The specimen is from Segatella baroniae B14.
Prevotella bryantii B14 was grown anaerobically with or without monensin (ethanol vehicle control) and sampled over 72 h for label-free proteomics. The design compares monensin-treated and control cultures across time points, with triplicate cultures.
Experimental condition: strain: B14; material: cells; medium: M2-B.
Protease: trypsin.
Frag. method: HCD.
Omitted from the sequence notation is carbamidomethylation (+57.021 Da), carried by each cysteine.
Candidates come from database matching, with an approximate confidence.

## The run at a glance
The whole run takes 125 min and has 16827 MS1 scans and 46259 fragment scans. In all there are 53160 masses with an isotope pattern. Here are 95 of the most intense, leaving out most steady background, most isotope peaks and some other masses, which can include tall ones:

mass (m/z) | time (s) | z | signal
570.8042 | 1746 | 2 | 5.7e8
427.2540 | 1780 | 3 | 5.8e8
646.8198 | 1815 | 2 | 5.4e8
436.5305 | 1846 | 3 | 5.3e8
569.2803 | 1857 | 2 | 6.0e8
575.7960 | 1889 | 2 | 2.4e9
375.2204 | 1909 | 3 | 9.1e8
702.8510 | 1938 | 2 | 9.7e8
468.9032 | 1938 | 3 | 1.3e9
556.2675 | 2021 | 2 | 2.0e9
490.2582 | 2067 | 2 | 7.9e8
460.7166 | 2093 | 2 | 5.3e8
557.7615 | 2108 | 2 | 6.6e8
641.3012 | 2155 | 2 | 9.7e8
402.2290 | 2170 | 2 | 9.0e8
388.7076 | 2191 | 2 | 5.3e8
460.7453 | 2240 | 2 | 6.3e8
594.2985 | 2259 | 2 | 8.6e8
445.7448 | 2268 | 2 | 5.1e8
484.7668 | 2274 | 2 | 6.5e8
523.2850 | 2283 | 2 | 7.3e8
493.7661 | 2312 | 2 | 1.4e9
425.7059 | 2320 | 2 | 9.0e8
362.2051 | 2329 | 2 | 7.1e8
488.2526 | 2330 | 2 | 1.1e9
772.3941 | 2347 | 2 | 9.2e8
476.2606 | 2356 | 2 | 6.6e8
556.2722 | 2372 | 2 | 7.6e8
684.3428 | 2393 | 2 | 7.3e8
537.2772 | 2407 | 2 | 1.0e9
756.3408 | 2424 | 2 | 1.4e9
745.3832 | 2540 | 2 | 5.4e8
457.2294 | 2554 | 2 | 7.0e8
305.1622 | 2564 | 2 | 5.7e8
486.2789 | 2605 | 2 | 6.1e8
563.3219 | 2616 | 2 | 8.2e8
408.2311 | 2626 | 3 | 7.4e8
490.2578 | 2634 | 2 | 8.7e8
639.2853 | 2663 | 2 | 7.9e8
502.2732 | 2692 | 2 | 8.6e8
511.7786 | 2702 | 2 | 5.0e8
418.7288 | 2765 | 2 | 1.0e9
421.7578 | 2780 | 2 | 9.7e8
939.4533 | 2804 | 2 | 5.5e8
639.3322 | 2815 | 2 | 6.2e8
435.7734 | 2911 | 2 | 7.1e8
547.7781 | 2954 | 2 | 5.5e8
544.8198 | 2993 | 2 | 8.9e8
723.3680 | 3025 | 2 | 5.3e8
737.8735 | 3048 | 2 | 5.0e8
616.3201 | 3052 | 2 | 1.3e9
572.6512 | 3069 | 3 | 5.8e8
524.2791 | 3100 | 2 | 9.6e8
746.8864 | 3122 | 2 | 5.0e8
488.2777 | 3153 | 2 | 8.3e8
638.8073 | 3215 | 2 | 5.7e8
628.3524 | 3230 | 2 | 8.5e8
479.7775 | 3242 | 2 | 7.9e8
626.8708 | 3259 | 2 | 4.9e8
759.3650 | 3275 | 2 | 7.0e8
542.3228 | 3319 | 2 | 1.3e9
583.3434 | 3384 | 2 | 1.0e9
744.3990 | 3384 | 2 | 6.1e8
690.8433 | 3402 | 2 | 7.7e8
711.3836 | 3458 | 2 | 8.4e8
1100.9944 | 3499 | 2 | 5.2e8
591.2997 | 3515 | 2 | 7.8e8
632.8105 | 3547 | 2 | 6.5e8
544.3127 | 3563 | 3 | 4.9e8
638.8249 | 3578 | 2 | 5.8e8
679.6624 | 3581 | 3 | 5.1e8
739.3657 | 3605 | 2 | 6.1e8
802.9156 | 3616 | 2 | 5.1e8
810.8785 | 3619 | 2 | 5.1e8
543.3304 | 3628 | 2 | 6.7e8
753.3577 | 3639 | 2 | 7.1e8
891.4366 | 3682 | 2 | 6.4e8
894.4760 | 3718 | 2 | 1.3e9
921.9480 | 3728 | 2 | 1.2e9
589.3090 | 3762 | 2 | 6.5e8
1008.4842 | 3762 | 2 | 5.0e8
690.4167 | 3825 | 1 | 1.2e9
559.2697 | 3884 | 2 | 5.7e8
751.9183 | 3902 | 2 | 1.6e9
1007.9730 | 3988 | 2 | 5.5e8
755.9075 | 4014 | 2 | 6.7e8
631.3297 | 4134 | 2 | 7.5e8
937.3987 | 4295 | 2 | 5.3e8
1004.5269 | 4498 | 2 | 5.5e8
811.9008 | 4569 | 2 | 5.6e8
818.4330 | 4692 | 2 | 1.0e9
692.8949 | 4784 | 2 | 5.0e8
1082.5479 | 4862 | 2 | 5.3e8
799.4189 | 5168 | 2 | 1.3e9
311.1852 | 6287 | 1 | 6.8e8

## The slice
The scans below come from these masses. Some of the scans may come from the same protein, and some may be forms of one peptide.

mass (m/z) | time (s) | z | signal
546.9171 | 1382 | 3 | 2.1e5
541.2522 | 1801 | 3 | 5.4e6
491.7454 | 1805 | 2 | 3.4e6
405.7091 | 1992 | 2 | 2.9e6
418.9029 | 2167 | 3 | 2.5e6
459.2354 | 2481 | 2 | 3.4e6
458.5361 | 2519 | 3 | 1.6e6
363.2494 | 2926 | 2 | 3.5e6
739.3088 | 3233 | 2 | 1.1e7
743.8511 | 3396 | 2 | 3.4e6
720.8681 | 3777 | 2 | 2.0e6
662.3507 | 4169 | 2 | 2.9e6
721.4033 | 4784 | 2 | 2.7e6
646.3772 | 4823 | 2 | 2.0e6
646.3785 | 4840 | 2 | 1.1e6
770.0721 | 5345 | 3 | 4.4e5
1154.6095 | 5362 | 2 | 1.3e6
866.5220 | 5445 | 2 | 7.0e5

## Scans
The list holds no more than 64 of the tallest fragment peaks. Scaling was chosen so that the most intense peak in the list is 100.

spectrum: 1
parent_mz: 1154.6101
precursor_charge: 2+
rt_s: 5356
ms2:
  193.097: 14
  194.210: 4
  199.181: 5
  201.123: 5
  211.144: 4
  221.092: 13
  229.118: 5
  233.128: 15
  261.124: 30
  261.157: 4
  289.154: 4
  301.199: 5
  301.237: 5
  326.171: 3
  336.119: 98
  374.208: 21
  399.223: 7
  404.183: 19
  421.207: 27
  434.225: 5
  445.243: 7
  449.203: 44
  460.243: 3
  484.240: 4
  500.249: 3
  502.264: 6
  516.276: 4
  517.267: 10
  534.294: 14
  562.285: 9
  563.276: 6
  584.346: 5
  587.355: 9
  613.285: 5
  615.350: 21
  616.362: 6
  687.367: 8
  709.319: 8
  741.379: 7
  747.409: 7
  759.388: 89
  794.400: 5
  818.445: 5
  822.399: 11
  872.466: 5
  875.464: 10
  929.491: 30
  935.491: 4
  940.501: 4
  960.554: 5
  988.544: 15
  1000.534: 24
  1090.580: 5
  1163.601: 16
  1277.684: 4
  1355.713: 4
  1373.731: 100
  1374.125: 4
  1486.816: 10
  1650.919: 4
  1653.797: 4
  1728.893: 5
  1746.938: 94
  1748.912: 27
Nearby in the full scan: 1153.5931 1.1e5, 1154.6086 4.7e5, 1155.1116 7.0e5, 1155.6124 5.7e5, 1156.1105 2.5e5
Rank 1: GYDLIPYLPLYAGIPVESAEK
Certainty: 0.99
Competing matches: -
Protein: Glycosyl hydrolase, family 2 (PBR_1220, D8DV20, Segatella baroniae)
What each peak is: 1373.731 [y13+]; 336.119 [b3+]; 1746.938 [y16+]; 759.388 [y7+]; 449.203 [b4+]; 929.491 [y9+]; 261.124 [PY internal]; 421.207 [a4+]; 1000.534 [y10+]; 374.208 [IPY internal]; 615.350 [PLYAGI internal]; 1163.601 [y11+]; 233.128 [PY-CO internal]; 534.294 [a5+]; 193.097 [a2+]; 221.092 [b2+]; 822.399 [b7+]; 1486.816 [y14+]; 562.285 [b5+]; 687.367 [y13++]; 747.409 [PYLPLY internal]; 741.379 [y7-H2O+]; 445.243 [PLYA internal]; 502.264 [PLYAG internal]; 563.276 [y5+]; 434.225 [y4+]; 613.285 [PVESAE internal]; 201.123 [DL-CO internal]; 872.466 [y8+]; 229.118 [DL internal]; 1728.893 [y16-H2O+]; 584.346 [PYLPL internal]; 1355.713 [y13-H2O+]; 484.240 [PVESA internal]; 935.491 [b8+]; 211.144 [IP internal]; 326.171 [PVE internal]

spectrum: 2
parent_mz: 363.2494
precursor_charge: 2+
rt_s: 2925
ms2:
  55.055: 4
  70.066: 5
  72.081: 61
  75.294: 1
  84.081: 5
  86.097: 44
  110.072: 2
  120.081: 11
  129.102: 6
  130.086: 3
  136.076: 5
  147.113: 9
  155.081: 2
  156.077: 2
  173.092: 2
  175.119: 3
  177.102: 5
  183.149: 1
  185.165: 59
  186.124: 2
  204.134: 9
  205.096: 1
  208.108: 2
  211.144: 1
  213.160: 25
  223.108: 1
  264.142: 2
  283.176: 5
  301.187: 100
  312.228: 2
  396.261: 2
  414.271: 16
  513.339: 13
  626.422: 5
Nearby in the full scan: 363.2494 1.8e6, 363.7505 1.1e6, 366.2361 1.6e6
Rank 1: VLVLPGK
Certainty: 0.98
Competing matches: -
Protein: Glycosyl hydrolase, family 2 (PBR_1220, D8DV20, Segatella baroniae)
What each peak is: 301.187 [y3+]; 72.081 [imm. V]; 185.165 [a2+]; 86.097 [imm. L/I]; 213.160 [b2+]; 414.271 [y4+]; 513.339 [y5+]; 147.113 [y1+]; 204.134 [y2+]; 129.102 [y1-H2O+]; 283.176 [y3-H2O+]; 626.422 [y6+]; 84.081 [imm. K-NH3]; 70.066 [imm. P]; 130.086 [y1-NH3+]; 155.081 [PG internal]; 186.124 [y2-H2O+]; 312.228 [b3+]; 396.261 [y4-H2O+]; 183.149 [LP-CO internal]; 211.144 [LP internal]

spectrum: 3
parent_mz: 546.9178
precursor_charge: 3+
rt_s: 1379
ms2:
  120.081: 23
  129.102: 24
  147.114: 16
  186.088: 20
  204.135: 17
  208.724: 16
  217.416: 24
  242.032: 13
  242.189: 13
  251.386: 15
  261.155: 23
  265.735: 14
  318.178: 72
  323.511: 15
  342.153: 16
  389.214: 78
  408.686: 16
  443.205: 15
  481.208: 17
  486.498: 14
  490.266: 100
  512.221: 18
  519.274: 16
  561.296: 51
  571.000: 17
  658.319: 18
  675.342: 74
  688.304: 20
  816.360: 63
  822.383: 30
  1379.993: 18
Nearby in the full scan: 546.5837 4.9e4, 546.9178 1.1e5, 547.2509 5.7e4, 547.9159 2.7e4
Rank 1: FGHTSTGQM(+15.99)NATAGGGK isolated at M+1
Certainty: 0.99
Competing matches: -
Protein: Glycosyl hydrolase, family 2 (PBR_1220, D8DV20, Segatella baroniae)
What each peak is: 490.266 [y6+]; 389.214 [y5+]; 675.342 [y8+]; 318.178 [y4+]; 816.360 [b8+]; 561.296 [y7+]; 822.383 [y9+]; 129.102 [y1-H2O+]; 120.081 [imm. F]; 261.155 [y3+]; 688.304 [b7+]; 186.088 [GQ internal]; 658.319 [y8-NH3+]; 512.221 [b5-H2O+]; 204.135 [y2+]; 342.153 [b3+]; 408.686 [b8++]; 147.114 [y1+]; 443.205 [b4+]

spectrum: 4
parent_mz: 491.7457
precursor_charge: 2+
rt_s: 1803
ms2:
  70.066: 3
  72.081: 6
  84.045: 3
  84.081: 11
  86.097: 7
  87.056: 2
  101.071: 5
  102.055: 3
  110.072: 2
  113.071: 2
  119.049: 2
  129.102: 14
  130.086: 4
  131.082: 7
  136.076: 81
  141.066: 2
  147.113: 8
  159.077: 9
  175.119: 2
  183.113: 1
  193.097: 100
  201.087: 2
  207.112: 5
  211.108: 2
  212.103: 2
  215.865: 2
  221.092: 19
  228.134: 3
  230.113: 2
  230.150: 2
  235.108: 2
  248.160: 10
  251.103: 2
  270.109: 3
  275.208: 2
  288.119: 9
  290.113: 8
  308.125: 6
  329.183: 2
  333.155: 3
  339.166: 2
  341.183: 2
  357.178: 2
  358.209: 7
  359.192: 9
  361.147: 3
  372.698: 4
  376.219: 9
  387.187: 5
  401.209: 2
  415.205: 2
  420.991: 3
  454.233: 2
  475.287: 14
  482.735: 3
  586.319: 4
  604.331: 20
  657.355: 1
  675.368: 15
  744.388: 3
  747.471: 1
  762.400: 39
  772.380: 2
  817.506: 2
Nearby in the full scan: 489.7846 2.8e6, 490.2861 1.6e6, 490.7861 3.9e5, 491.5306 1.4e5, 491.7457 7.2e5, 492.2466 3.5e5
Rank 1: GYSAEVQTK
Certainty: 0.99
Competing matches: -
Protein: Glycosyl hydrolase, family 2 (PBR_1220, D8DV20, Segatella baroniae)
What each peak is: 193.097 [a2+]; 136.076 [imm. Y]; 762.400 [y7+]; 604.331 [y5+]; 221.092 [b2+]; 675.368 [y6+]; 475.287 [y4+]; 129.102 [y1-H2O+]; 84.081 [imm. K-NH3]; 248.160 [y2+]; 288.119 [SAE internal]; 376.219 [y3+]; 359.192 [y3-NH3+]; 159.077 [SA internal]; 147.113 [y1+]; 290.113 [b3-H2O+]; 131.082 [SA-CO internal]; 358.209 [y3-H2O+]; 72.081 [imm. V]; 308.125 [b3+]; 387.187 [SAEV internal]; 101.071 [imm. Q]; 130.086 [y1-NH3+]; 586.319 [y5-H2O+]; 372.698 [y7-H2O++]; 482.735 [prec-H2O++]; 84.045 [imm. E-H2O]; 744.388 [y7-H2O+]; 228.134 [VQ internal]; 102.055 [imm. E]; 270.109 [SAE-H2O internal]; 361.147 [b4-H2O+]; 230.113 [QT internal]; 230.150 [y2-H2O+]; 201.087 [AE internal]; 141.066 [SA-H2O internal]; 339.166 [EVQ-H2O internal]; 212.103 [QT-H2O internal]; 251.103 [YS internal]; 357.178 [EVQ internal]; 454.233 [y8-H2O++]; 329.183 [y6-H2O++]; 657.355 [y6-H2O+]

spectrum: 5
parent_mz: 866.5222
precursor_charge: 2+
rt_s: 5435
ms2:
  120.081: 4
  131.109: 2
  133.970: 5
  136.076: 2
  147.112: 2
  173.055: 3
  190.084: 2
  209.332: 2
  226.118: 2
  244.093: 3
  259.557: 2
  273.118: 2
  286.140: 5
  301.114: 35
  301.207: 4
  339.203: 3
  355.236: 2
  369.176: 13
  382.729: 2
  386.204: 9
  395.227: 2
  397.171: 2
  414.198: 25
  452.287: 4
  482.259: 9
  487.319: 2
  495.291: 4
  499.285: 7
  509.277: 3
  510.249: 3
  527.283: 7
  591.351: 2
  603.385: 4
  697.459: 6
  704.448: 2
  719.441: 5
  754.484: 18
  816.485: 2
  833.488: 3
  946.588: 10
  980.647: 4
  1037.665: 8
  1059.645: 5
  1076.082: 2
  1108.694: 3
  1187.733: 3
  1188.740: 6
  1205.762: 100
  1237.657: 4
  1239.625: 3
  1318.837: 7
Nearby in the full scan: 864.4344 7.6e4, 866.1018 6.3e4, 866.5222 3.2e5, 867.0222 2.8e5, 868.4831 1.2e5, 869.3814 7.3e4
Rank 1: GDQLLPAGLLGPLNILK
Certainty: 0.99
Competing matches: -
Protein: Glycosyl hydrolase, family 2 (PBR_1220, D8DV20, Segatella baroniae)
What each peak is: 1205.762 [y12+]; 301.114 [b3+]; 414.198 [b4+]; 754.484 [y7+]; 386.204 [a4+]; 1037.665 [y10+]; 527.283 [b5+]; 1318.837 [y13+]; 499.285 [a5+]; 697.459 [y6+]; 1188.740 [y12-NH3+]; 603.385 [y12++]; 980.647 [y9+]; 452.287 [QLLP internal]; 244.093 [DQ internal]; 339.203 [LPAG internal]; 1108.694 [y11+]; 510.249 [b5-NH3+]; 509.277 [b5-H2O+]; 173.055 [b2+]; 397.171 [b4-NH3+]; 226.118 [PAG internal]; 147.112 [y1+]; 355.236 [QLL internal]; 273.118 [a3+]; 487.319 [y4+]

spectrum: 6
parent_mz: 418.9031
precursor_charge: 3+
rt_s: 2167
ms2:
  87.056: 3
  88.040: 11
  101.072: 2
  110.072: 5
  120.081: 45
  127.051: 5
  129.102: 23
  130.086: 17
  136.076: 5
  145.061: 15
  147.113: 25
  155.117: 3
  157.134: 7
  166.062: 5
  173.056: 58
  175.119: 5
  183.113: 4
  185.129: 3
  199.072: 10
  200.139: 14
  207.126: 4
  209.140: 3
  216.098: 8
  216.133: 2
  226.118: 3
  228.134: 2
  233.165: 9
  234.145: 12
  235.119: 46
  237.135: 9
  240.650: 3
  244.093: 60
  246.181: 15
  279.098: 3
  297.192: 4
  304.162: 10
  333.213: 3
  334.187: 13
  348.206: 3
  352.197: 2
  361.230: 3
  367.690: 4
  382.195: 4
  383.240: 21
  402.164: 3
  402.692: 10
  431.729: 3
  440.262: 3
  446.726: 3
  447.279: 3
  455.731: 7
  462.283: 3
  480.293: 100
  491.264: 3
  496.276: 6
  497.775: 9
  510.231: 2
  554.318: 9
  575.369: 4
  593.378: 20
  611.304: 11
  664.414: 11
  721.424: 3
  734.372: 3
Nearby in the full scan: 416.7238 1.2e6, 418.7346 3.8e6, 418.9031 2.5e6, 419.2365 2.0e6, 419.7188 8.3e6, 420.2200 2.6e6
Rank 1: FLDRPHGSVVK
Certainty: 0.99
Competing matches: -
Protein: Glycosyl hydrolase, family 2 (PBR_1220, D8DV20, Segatella baroniae)
What each peak is: 120.081 [imm. F]; 147.113 [y1+]; 129.102 [y1-H2O+]; 130.086 [y1-NH3+]; 246.181 [y2+]; 88.040 [imm. D]; 497.775 [y9++]; 233.165 [a2+]; 554.318 [y10++]; 455.731 [b8++]; 110.072 [imm. H]; 446.726 [b8-H2O++]; 440.262 [y8++]

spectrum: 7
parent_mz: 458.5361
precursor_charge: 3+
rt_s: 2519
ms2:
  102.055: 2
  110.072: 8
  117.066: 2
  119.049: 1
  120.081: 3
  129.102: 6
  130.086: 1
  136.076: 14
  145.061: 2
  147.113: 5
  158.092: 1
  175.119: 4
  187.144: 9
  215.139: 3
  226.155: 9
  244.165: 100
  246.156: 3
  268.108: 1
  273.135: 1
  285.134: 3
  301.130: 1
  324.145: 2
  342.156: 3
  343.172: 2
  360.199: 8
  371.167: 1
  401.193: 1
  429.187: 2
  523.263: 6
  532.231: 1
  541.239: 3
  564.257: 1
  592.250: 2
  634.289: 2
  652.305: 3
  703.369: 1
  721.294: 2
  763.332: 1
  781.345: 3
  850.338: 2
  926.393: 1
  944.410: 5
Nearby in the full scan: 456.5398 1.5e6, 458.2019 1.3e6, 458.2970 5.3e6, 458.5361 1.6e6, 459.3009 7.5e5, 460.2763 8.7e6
Rank 1: SGFHYEEYNAR isolated at M+1
Certainty: 0.99
Competing matches: -
Protein: Putative penicillin-binding protein 2 (PBR_2369, D8DU94, Segatella baroniae)
What each peak is: 136.076 [imm. Y]; 360.199 [y3+]; 110.072 [imm. H]; 523.263 [y4+]; 944.410 [y7+]; 175.119 [y1+]; 781.345 [y6+]; 246.156 [y2+]; 652.305 [y5+]; 541.239 [y8++]; 342.156 [GFH internal]; 120.081 [imm. F]; 721.294 [b6+]; 429.187 [b4+]; 634.289 [y5-H2O+]; 850.338 [b7+]; 117.066 [a2+]; 343.172 [y3-NH3+]; 102.055 [imm. E]; 592.250 [b5+]; 145.061 [b2+]; 158.092 [y1-NH3+]; 401.193 [a4+]; 564.257 [a5+]; 763.332 [y6-H2O+]; 532.231 [y8-H2O++]; 926.393 [y7-H2O+]

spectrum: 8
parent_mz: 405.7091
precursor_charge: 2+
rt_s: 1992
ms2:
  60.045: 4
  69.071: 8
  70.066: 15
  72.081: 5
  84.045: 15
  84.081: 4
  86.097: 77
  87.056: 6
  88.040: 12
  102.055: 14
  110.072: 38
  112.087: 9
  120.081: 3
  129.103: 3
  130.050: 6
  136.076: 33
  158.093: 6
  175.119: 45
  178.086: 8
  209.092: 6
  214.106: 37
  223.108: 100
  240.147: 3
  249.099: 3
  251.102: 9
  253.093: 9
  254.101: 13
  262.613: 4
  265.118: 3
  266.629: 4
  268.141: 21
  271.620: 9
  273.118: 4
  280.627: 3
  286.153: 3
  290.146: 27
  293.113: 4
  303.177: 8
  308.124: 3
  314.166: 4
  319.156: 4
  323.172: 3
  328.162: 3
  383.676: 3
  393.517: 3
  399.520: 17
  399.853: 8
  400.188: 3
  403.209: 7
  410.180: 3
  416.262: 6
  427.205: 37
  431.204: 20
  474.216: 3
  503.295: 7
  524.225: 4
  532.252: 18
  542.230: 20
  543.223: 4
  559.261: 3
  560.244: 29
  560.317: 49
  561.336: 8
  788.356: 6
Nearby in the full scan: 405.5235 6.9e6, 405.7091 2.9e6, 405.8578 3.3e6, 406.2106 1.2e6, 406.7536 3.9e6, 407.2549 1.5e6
Rank 1: SYGSLAGR
Certainty: 0.99
Competing matches: -
Protein: Putative penicillin-binding protein 2 (PBR_2369, D8DU94, Segatella baroniae)
What each peak is: 223.108 [a2+]; 86.097 [imm. L/I]; 560.317 [y6+]; 175.119 [y1+]; 136.076 [imm. Y]; 251.102 [b2+]; 112.087 [imm. R-NH3]; 303.177 [y3+]; 503.295 [y5+]; 416.262 [y4+]; 158.093 [y1-NH3+]; 60.045 [a1+]; 286.153 [y3-NH3+]; 308.124 [b3+]

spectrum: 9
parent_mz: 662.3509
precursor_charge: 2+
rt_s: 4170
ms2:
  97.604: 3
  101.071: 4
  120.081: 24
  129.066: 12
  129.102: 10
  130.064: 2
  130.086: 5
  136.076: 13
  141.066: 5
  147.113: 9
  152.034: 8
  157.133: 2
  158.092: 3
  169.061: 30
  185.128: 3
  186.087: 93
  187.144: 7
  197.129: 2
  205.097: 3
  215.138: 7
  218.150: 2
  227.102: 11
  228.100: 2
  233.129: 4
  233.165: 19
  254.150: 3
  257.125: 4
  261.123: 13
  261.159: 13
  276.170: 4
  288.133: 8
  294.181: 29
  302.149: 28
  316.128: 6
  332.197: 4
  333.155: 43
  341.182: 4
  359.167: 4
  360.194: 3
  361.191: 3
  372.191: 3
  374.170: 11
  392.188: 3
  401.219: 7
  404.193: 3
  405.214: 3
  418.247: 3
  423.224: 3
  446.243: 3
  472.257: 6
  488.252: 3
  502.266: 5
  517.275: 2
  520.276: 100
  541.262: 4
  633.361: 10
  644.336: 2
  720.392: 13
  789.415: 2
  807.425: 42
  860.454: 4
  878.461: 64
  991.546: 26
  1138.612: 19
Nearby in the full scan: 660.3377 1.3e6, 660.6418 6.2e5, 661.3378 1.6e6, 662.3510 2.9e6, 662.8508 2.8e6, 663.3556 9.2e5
Rank 1: GQFLASSLPEFK
Certainty: 0.99
Competing matches: -
Protein: Putative penicillin-binding protein 2 (PBR_2369, D8DU94, Segatella baroniae)
What each peak is: 520.276 [y4+]; 186.087 [b2+]; 878.461 [y8+]; 333.155 [b3+]; 807.425 [y7+]; 169.061 [b2-NH3+]; 294.181 [y2+]; 991.546 [y9+]; 120.081 [imm. F]; 233.165 [FL-CO internal]; 1138.612 [y10+]; 261.159 [FL internal]; 720.392 [y6+]; 227.102 [PE internal]; 374.170 [PEF internal]; 129.102 [y1-H2O+]; 633.361 [y5+]; 147.113 [y1+]; 316.128 [b3-NH3+]; 502.266 [y4-H2O+]; 130.086 [y1-NH3+]; 101.071 [imm. Q]; 860.454 [y8-H2O+]; 332.197 [FLA internal]; 276.170 [y2-H2O+]; 418.247 [a4+]; 446.243 [b4+]; 158.092 [a2+]; 405.214 [y3-H2O+]; 423.224 [y3+]; 185.128 [LA internal]; 157.133 [LA-CO internal]; 517.275 [b5+]; 789.415 [y7-H2O+]

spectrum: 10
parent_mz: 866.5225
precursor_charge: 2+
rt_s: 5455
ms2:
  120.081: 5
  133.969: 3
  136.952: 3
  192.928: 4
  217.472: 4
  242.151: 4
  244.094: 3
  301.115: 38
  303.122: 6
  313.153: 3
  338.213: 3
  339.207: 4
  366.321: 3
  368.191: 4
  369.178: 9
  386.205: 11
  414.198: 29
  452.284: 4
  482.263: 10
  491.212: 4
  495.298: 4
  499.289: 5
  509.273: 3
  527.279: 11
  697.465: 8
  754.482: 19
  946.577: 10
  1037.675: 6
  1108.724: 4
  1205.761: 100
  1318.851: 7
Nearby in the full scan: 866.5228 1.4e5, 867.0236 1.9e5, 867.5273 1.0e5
The same precursor as scan 5 and at about the same time. The peaks in common include scan 5's b3+, b4+, b5+, y6+, y7+, y10+, y12+ and y13+.
Rank 1: GDQLLPAGLLGPLNILK
Certainty: 0.90
Competing matches: -
Protein: Glycosyl hydrolase, family 2 (PBR_1220, D8DV20, Segatella baroniae)
What each peak is: 1205.761 [y12+]; 301.115 [b3+]; 414.198 [b4+]; 754.482 [y7+]; 386.205 [a4+]; 527.279 [b5+]; 697.465 [y6+]; 1318.851 [y13+]; 1037.675 [y10+]; 499.289 [a5+]; 1108.724 [y11+]; 452.284 [QLLP internal]; 242.151 [QL internal]; 244.094 [DQ internal]; 509.273 [b5-H2O+]

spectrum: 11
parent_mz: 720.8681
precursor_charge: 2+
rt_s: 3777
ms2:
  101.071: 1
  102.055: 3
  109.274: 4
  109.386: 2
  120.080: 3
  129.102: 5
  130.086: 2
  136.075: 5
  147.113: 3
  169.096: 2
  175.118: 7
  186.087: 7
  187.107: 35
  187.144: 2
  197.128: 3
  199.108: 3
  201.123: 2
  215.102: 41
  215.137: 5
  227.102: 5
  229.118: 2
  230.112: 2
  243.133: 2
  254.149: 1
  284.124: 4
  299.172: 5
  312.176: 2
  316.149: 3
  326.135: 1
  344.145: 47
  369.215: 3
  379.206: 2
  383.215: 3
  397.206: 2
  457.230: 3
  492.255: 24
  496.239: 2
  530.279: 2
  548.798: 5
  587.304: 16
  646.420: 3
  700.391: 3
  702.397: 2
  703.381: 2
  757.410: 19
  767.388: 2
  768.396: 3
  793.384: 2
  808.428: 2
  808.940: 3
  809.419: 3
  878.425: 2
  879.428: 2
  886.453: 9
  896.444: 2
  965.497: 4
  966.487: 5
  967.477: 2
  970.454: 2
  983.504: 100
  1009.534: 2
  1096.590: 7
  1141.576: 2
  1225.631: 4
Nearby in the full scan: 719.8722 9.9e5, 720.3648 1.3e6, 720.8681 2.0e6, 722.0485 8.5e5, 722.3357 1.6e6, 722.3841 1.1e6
Rank 1: DVELPEGIGFAHR isolated at M+1
Certainty: 0.99
Competing matches: -
Protein: Glycosyl hydrolase, family 2 (PBR_1220, D8DV20, Segatella baroniae)
What each peak is: 983.504 [y9+]; 344.145 [b3+]; 215.102 [b2+]; 187.107 [a2+]; 492.255 [y9++]; 757.410 [y7+]; 587.304 [y5+]; 886.453 [y8+]; 175.118 [y1+]; 1096.590 [y10+]; 215.137 [EL-CO internal]; 548.798 [y10++]; 227.102 [PE internal]; 1225.631 [y11+]; 965.497 [y9-H2O+]; 284.124 [PEG internal]; 700.391 [y6+]; 102.055 [imm. E]; 457.230 [b4+]; 120.080 [imm. F]; 199.108 [PE-CO internal]; 383.215 [y3+]; 316.149 [a3+]; 397.206 [LPEG internal]; 530.279 [y4+]; 229.118 [VE internal]; 312.176 [y2+]; 201.123 [VE-CO internal]; 243.133 [EL internal]; 379.206 [y7++]; 326.135 [b3-H2O+]

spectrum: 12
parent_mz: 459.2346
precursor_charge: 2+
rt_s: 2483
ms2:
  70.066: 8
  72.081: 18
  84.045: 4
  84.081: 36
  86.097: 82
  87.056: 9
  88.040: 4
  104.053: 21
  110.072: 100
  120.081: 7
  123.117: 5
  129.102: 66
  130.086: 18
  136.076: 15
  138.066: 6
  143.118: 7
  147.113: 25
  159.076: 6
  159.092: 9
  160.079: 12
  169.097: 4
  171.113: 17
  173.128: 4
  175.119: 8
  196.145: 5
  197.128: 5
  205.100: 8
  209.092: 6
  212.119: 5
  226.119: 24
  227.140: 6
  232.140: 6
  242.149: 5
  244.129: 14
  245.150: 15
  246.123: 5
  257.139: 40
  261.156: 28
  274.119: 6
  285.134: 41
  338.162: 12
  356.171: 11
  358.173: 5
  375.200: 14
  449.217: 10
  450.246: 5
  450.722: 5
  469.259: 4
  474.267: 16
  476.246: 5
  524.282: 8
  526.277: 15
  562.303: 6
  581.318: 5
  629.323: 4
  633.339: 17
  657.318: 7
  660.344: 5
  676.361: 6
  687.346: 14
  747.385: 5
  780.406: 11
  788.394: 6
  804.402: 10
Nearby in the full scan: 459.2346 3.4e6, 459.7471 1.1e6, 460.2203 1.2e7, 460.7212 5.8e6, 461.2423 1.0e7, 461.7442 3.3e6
Rank 1: HFALGMNK
Certainty: 0.99
Competing matches: -
Protein: Glycosyl hydrolase, family 2 (PBR_1220, D8DV20, Segatella baroniae)
What each peak is: 110.072 [imm. H]; 86.097 [imm. L/I]; 129.102 [y1-H2O+]; 285.134 [b2+]; 257.139 [a2+]; 84.081 [imm. K-NH3]; 261.156 [y2+]; 147.113 [y1+]; 104.053 [imm. M]; 130.086 [y1-NH3+]; 633.339 [y6+]; 171.113 [LG internal]; 526.277 [b5+]; 244.129 [y2-NH3+]; 338.162 [b3-H2O+]; 780.406 [y7+]; 356.171 [b3+]; 449.217 [y4+]; 87.056 [imm. N]; 657.318 [b6+]; 143.118 [LG-CO internal]; 120.081 [imm. F]; 562.303 [y5+]; 450.722 [prec-NH3++]; 242.149 [ALG internal]; 469.259 [b4+]; 629.323 [a6+]

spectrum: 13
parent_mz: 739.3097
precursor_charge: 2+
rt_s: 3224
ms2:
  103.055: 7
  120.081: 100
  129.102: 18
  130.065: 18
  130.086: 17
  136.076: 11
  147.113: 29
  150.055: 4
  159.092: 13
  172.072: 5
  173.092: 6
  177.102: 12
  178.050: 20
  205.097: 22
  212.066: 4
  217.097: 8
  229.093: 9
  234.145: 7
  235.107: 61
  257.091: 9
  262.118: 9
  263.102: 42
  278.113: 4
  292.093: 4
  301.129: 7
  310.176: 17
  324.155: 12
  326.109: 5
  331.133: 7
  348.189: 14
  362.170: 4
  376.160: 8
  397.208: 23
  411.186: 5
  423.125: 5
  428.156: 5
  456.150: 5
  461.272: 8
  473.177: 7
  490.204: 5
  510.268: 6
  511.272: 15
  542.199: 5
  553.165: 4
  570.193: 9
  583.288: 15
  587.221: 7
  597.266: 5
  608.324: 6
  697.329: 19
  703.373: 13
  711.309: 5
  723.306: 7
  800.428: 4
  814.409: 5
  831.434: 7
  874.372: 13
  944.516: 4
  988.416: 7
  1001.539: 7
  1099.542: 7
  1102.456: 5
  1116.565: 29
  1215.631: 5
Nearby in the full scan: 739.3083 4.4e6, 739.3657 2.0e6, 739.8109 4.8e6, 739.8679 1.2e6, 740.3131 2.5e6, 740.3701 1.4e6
Rank 1: unidentified
Several fragments fit a peptide of similar m/z: DFVDGLQNQINSK (2+, m/z 739.37): 147.113 [y1+]; 234.145 [y2+]; 263.102 [b2+]; 348.189 [y3+]; 362.170 [b3+]; 461.272 [y4+]; 703.373 [y6+]; 831.434 [y7+]; 944.516 [y8+]; 1001.539 [y9+]; 1116.565 [y10+]; 1215.631 [y11+]

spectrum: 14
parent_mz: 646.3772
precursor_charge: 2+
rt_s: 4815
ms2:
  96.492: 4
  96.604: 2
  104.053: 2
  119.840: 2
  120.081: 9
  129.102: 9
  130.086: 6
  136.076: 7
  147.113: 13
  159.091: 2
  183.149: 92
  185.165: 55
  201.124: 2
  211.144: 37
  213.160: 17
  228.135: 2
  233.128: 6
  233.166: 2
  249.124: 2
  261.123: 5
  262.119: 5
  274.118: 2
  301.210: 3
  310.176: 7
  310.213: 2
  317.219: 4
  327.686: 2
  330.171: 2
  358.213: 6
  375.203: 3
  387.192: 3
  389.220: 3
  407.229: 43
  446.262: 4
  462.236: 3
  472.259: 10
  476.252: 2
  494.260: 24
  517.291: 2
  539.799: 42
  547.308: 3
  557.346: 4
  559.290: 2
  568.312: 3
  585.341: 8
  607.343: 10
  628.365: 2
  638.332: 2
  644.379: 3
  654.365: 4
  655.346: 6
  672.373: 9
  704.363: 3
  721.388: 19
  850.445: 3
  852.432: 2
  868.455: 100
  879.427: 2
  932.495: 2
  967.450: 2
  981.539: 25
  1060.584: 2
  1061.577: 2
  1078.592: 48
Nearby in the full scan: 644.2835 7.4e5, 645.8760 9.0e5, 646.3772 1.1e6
Rank 1: VLPIFNLSPYK isolated at M+1
Certainty: 0.99
Competing matches: -
Protein: Putative penicillin-binding protein 2 (PBR_2369, D8DU94, Segatella baroniae)
What each peak is: 868.455 [y7+]; 183.149 [LP-CO internal]; 185.165 [a2+]; 1078.592 [y9+]; 407.229 [y3+]; 539.799 [y9++]; 211.144 [LP internal]; 981.539 [y8+]; 494.260 [y4+]; 721.388 [y6+]; 213.160 [b2+]; 147.113 [y1+]; 607.343 [y5+]; 672.373 [PIFNLS internal]; 129.102 [y1-H2O+]; 120.081 [imm. F]; 585.341 [PIFNL internal]; 136.076 [imm. Y]; 310.176 [y2+]; 358.213 [PIF internal]; 130.086 [y1-NH3+]; 233.128 [PY-CO internal]; 261.123 [PY internal]; 262.119 [FN internal]; 375.203 [IFN internal]; 462.236 [FNLS internal]; 850.445 [y7-H2O+]; 389.220 [y3-H2O+]; 704.363 [y6-NH3+]; 476.252 [y4-H2O+]; 201.124 [LS internal]; 310.213 [b3+]; 228.135 [NL internal]; 1060.584 [y9-H2O+]

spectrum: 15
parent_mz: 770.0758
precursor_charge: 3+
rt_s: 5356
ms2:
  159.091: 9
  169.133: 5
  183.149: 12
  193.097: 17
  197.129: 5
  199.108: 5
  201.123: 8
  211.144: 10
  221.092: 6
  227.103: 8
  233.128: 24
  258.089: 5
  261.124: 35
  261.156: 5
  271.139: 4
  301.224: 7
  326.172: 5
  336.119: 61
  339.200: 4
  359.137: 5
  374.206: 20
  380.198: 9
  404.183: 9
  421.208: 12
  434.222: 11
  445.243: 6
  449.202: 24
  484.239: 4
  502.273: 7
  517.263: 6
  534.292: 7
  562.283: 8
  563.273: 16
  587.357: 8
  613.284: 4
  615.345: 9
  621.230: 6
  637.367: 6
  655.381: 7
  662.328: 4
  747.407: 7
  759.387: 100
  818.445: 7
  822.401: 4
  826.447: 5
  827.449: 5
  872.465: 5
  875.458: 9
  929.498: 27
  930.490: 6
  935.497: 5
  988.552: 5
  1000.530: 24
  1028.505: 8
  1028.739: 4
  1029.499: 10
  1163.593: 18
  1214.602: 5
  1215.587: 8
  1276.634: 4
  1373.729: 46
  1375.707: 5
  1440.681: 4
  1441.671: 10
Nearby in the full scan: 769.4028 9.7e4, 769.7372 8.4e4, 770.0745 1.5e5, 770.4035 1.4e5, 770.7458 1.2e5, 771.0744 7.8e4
The same neutral mass as scan 1, at another charge and at about the same time. Shared peaks include scan 1's y4+, y5+, y7+, y8+, y9+, y10+, y11+ and y13+.
Rank 1: GYDLIPYLPLYAGIPVESAEK
Certainty: 0.99
Competing matches: -
Protein: Glycosyl hydrolase, family 2 (PBR_1220, D8DV20, Segatella baroniae)
What each peak is: 759.387 [y7+]; 336.119 [b3+]; 1373.729 [y13+]; 261.124 [PY internal]; 929.498 [y9+]; 1000.530 [y10+]; 449.202 [b4+]; 233.128 [PY-CO internal]; 374.206 [IPY internal]; 1163.593 [y11+]; 193.097 [a2+]; 563.273 [y5+]; 183.149 [IP-CO internal]; 421.208 [a4+]; 434.222 [y4+]; 211.144 [IP internal]; 380.198 [y7++]; 615.345 [PLYAGI internal]; 562.283 [b5+]; 534.292 [a5+]; 747.407 [PYLPLY internal]; 221.092 [b2+]; 445.243 [PLYA internal]; 935.497 [b8+]; 197.129 [PV internal]; 169.133 [PV-CO internal]; 872.465 [y8+]; 326.172 [PVE internal]; 613.284 [PVESAE internal]; 822.401 [b7+]; 484.239 [PVESA internal]; 662.328 [y6+]; 339.200 [AGIP internal]

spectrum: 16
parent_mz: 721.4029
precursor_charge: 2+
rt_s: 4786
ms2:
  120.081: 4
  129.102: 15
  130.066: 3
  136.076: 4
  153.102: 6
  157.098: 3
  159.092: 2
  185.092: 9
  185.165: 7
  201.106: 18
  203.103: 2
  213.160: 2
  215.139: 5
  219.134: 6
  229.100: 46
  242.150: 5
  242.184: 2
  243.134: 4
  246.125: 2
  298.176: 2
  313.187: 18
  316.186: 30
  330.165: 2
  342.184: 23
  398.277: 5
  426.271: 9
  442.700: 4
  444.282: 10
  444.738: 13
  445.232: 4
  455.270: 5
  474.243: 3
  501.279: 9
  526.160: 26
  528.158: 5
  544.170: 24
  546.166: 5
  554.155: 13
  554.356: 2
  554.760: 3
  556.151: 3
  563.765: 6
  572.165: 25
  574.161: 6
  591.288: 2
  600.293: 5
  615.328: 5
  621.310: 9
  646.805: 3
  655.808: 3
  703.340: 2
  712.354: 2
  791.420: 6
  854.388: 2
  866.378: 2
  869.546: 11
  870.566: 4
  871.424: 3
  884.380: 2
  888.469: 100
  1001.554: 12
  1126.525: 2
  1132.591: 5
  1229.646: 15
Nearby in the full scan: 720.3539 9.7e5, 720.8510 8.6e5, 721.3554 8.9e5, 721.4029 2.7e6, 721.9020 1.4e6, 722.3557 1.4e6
Rank 1: LVPMLPGIFGQNR
Certainty: 0.99
Competing matches: -
Protein: Glycosyl hydrolase, family 2 (PBR_1220, D8DV20, Segatella baroniae)
What each peak is: 888.469 [y8+]; 342.184 [PML internal]; 1229.646 [y11+]; 444.738 [y8++]; 1001.554 [y9+]; 501.279 [y9++]; 621.310 [y5+]; 185.165 [a2+]; 791.420 [y7+]; 615.328 [y11++]; 1132.591 [y10+]; 120.081 [imm. F]; 474.243 [y4+]; 213.160 [b2+]

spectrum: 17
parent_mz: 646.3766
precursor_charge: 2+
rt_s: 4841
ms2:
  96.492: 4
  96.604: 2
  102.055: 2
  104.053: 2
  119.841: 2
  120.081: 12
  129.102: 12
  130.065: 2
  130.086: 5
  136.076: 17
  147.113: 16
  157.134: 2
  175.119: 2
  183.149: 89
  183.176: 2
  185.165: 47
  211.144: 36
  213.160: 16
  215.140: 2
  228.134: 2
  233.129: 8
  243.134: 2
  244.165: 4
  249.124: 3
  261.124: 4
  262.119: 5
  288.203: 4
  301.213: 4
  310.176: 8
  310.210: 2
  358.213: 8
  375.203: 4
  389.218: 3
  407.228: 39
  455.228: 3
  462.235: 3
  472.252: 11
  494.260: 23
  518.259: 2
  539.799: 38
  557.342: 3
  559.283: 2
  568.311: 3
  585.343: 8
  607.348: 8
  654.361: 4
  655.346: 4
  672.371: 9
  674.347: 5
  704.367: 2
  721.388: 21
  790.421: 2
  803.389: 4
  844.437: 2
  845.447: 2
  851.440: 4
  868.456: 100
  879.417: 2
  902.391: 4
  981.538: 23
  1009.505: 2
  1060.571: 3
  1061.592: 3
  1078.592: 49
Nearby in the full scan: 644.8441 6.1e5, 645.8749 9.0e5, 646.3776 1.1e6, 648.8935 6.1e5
Rank 1: VLPIFNLSPYK isolated at M+1
Certainty: 0.99
Competing matches: -
Protein: Putative penicillin-binding protein 2 (PBR_2369, D8DU94, Segatella baroniae)
What each peak is: 868.456 [y7+]; 183.149 [LP-CO internal]; 1078.592 [y9+]; 185.165 [a2+]; 407.228 [y3+]; 539.799 [y9++]; 211.144 [LP internal]; 981.538 [y8+]; 494.260 [y4+]; 721.388 [y6+]; 136.076 [imm. Y]; 213.160 [b2+]; 147.113 [y1+]; 129.102 [y1-H2O+]; 120.081 [imm. F]; 472.252 [PIFN internal]; 672.371 [PIFNLS internal]; 607.348 [y5+]; 358.213 [PIF internal]; 310.176 [y2+]; 233.129 [PY-CO internal]; 585.343 [PIFNL internal]; 130.086 [y1-NH3+]; 262.119 [FN internal]; 261.124 [PY internal]; 375.203 [IFN internal]; 389.218 [y3-H2O+]; 462.235 [FNLS internal]; 310.210 [b3+]; 228.134 [NL internal]; 704.367 [y6-NH3+]

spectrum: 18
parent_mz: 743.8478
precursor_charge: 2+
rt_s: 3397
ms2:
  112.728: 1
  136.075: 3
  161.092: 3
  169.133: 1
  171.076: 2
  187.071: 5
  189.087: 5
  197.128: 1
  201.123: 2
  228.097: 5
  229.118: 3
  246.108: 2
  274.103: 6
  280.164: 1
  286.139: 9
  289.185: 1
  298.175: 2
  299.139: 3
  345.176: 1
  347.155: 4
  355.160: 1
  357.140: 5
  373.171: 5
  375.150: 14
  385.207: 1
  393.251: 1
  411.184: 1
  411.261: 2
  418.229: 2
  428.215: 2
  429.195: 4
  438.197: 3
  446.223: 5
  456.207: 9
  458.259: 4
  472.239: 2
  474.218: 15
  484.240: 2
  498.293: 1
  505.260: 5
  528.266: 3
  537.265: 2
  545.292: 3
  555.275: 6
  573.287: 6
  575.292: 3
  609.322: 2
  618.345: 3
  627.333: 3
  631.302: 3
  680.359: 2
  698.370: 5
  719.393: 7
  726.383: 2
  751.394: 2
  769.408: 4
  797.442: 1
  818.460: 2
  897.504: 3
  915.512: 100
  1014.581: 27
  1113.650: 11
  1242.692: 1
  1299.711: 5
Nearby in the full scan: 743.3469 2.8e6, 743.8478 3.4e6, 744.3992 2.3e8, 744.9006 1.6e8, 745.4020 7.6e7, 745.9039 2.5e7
Rank 1: YYSGTAVYATDFK isolated at M+1
Certainty: 0.60
Competing matches: none of these 0.40
Protein: Glycosyl hydrolase, family 2 (PBR_1220, D8DV20, Segatella baroniae), if the peptide is right
What each peak is: 136.075 [imm. Y]; 528.266 [y10-NH3++]; 299.139 [a2+]

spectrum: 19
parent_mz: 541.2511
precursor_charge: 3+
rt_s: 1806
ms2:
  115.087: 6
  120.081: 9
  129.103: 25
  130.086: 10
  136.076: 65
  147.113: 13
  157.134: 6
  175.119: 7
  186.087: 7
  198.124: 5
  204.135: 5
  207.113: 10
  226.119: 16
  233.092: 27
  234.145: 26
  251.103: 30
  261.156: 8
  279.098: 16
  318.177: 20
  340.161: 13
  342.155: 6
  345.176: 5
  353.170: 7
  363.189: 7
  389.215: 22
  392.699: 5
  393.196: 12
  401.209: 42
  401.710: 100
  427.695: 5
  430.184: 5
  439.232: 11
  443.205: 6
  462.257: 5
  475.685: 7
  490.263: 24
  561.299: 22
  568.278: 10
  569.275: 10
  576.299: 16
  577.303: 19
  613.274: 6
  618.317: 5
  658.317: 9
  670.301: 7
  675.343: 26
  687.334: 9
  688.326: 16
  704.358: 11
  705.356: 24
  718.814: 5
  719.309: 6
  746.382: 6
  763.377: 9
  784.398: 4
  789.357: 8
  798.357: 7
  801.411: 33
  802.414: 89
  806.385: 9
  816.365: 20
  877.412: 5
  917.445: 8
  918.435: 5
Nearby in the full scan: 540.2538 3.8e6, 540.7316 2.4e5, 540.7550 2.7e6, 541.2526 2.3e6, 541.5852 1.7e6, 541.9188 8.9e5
Rank 1: FGHTSTGQMNATAGGGK
Certainty: 0.99
Competing matches: -
Protein: Glycosyl hydrolase, family 2 (PBR_1220, D8DV20, Segatella baroniae)
What each peak is: 675.343 [y8+]; 129.103 [y1-H2O+]; 490.263 [y6+]; 561.299 [y7+]; 389.215 [y5+]; 816.365 [b8+]; 318.177 [y4+]; 147.113 [y1+]; 130.086 [y1-NH3+]; 658.317 [y8-NH3+]; 806.385 [y9+]; 120.081 [imm. F]; 789.357 [y9-NH3+]; 261.156 [y3+]; 798.357 [b8-H2O+]; 670.301 [b7-H2O+]; 186.087 [AGG internal]; 342.155 [b3+]; 443.205 [b4+]; 613.274 [b6-H2O+]; 204.135 [y2+]
Likely interfering peptide: YDPQNVESK (2+, m/z 540.25): 234.145 [y2+]; 279.098 [b2+]; 363.189 [y3+]; 462.257 [y4+]; 576.299 [y5+]; 704.358 [y6+]; 801.411 [y7+]

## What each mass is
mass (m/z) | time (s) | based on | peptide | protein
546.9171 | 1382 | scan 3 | FGHTSTGQM(+15.99)NATAGGGK isolated at M+1 | Glycosyl hydrolase, family 2 (D8DV20)
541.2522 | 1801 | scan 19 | FGHTSTGQMNATAGGGK | Glycosyl hydrolase, family 2 (D8DV20)
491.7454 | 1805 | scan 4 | GYSAEVQTK | Glycosyl hydrolase, family 2 (D8DV20)
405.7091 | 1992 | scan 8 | SYGSLAGR | Putative penicillin-binding protein 2 (D8DU94)
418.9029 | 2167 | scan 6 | FLDRPHGSVVK | Glycosyl hydrolase, family 2 (D8DV20)
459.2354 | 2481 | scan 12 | HFALGMNK | Glycosyl hydrolase, family 2 (D8DV20)
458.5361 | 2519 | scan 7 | SGFHYEEYNAR isolated at M+1 | Putative penicillin-binding protein 2 (D8DU94)
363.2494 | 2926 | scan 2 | VLVLPGK | Glycosyl hydrolase, family 2 (D8DV20)
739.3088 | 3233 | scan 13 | unlabelled | -
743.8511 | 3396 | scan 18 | YYSGTAVYATDFK isolated at M+1 (uncertain) | Glycosyl hydrolase, family 2 (D8DV20), if the peptide is right
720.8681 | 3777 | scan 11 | DVELPEGIGFAHR isolated at M+1 | Glycosyl hydrolase, family 2 (D8DV20)
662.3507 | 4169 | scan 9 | GQFLASSLPEFK | Putative penicillin-binding protein 2 (D8DU94)
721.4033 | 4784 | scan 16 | LVPMLPGIFGQNR | Glycosyl hydrolase, family 2 (D8DV20)
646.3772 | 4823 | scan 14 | VLPIFNLSPYK isolated at M+1 | Putative penicillin-binding protein 2 (D8DU94)
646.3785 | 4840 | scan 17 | VLPIFNLSPYK isolated at M+1 | Putative penicillin-binding protein 2 (D8DU94)
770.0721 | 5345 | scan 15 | GYDLIPYLPLYAGIPVESAEK | Glycosyl hydrolase, family 2 (D8DV20)
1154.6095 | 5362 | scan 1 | GYDLIPYLPLYAGIPVESAEK | Glycosyl hydrolase, family 2 (D8DV20)
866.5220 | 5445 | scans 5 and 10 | GDQLLPAGLLGPLNILK | Glycosyl hydrolase, family 2 (D8DV20)

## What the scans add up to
- Scans 1, 2, 3, 4, 5, 6, 10, 11, 12, 15, 16 and 19: 9 peptides of Glycosyl hydrolase, family 2 (PBR_1220, D8DV20, Segatella baroniae). These scans cover residues 372-388, 411-421, 448-468, 584-591, 669-681, 753-759, 768-776, 805-817 and 1030-1046 of its 1048 residues. Scan 18 may belong here too.
- Scans 7, 8, 9, 14 and 17: 4 peptides of Putative penicillin-binding protein 2 (PBR_2369, D8DU94, Segatella baroniae). These scans cover residues 68-79, 151-172 and 175-182 of its 718 residues.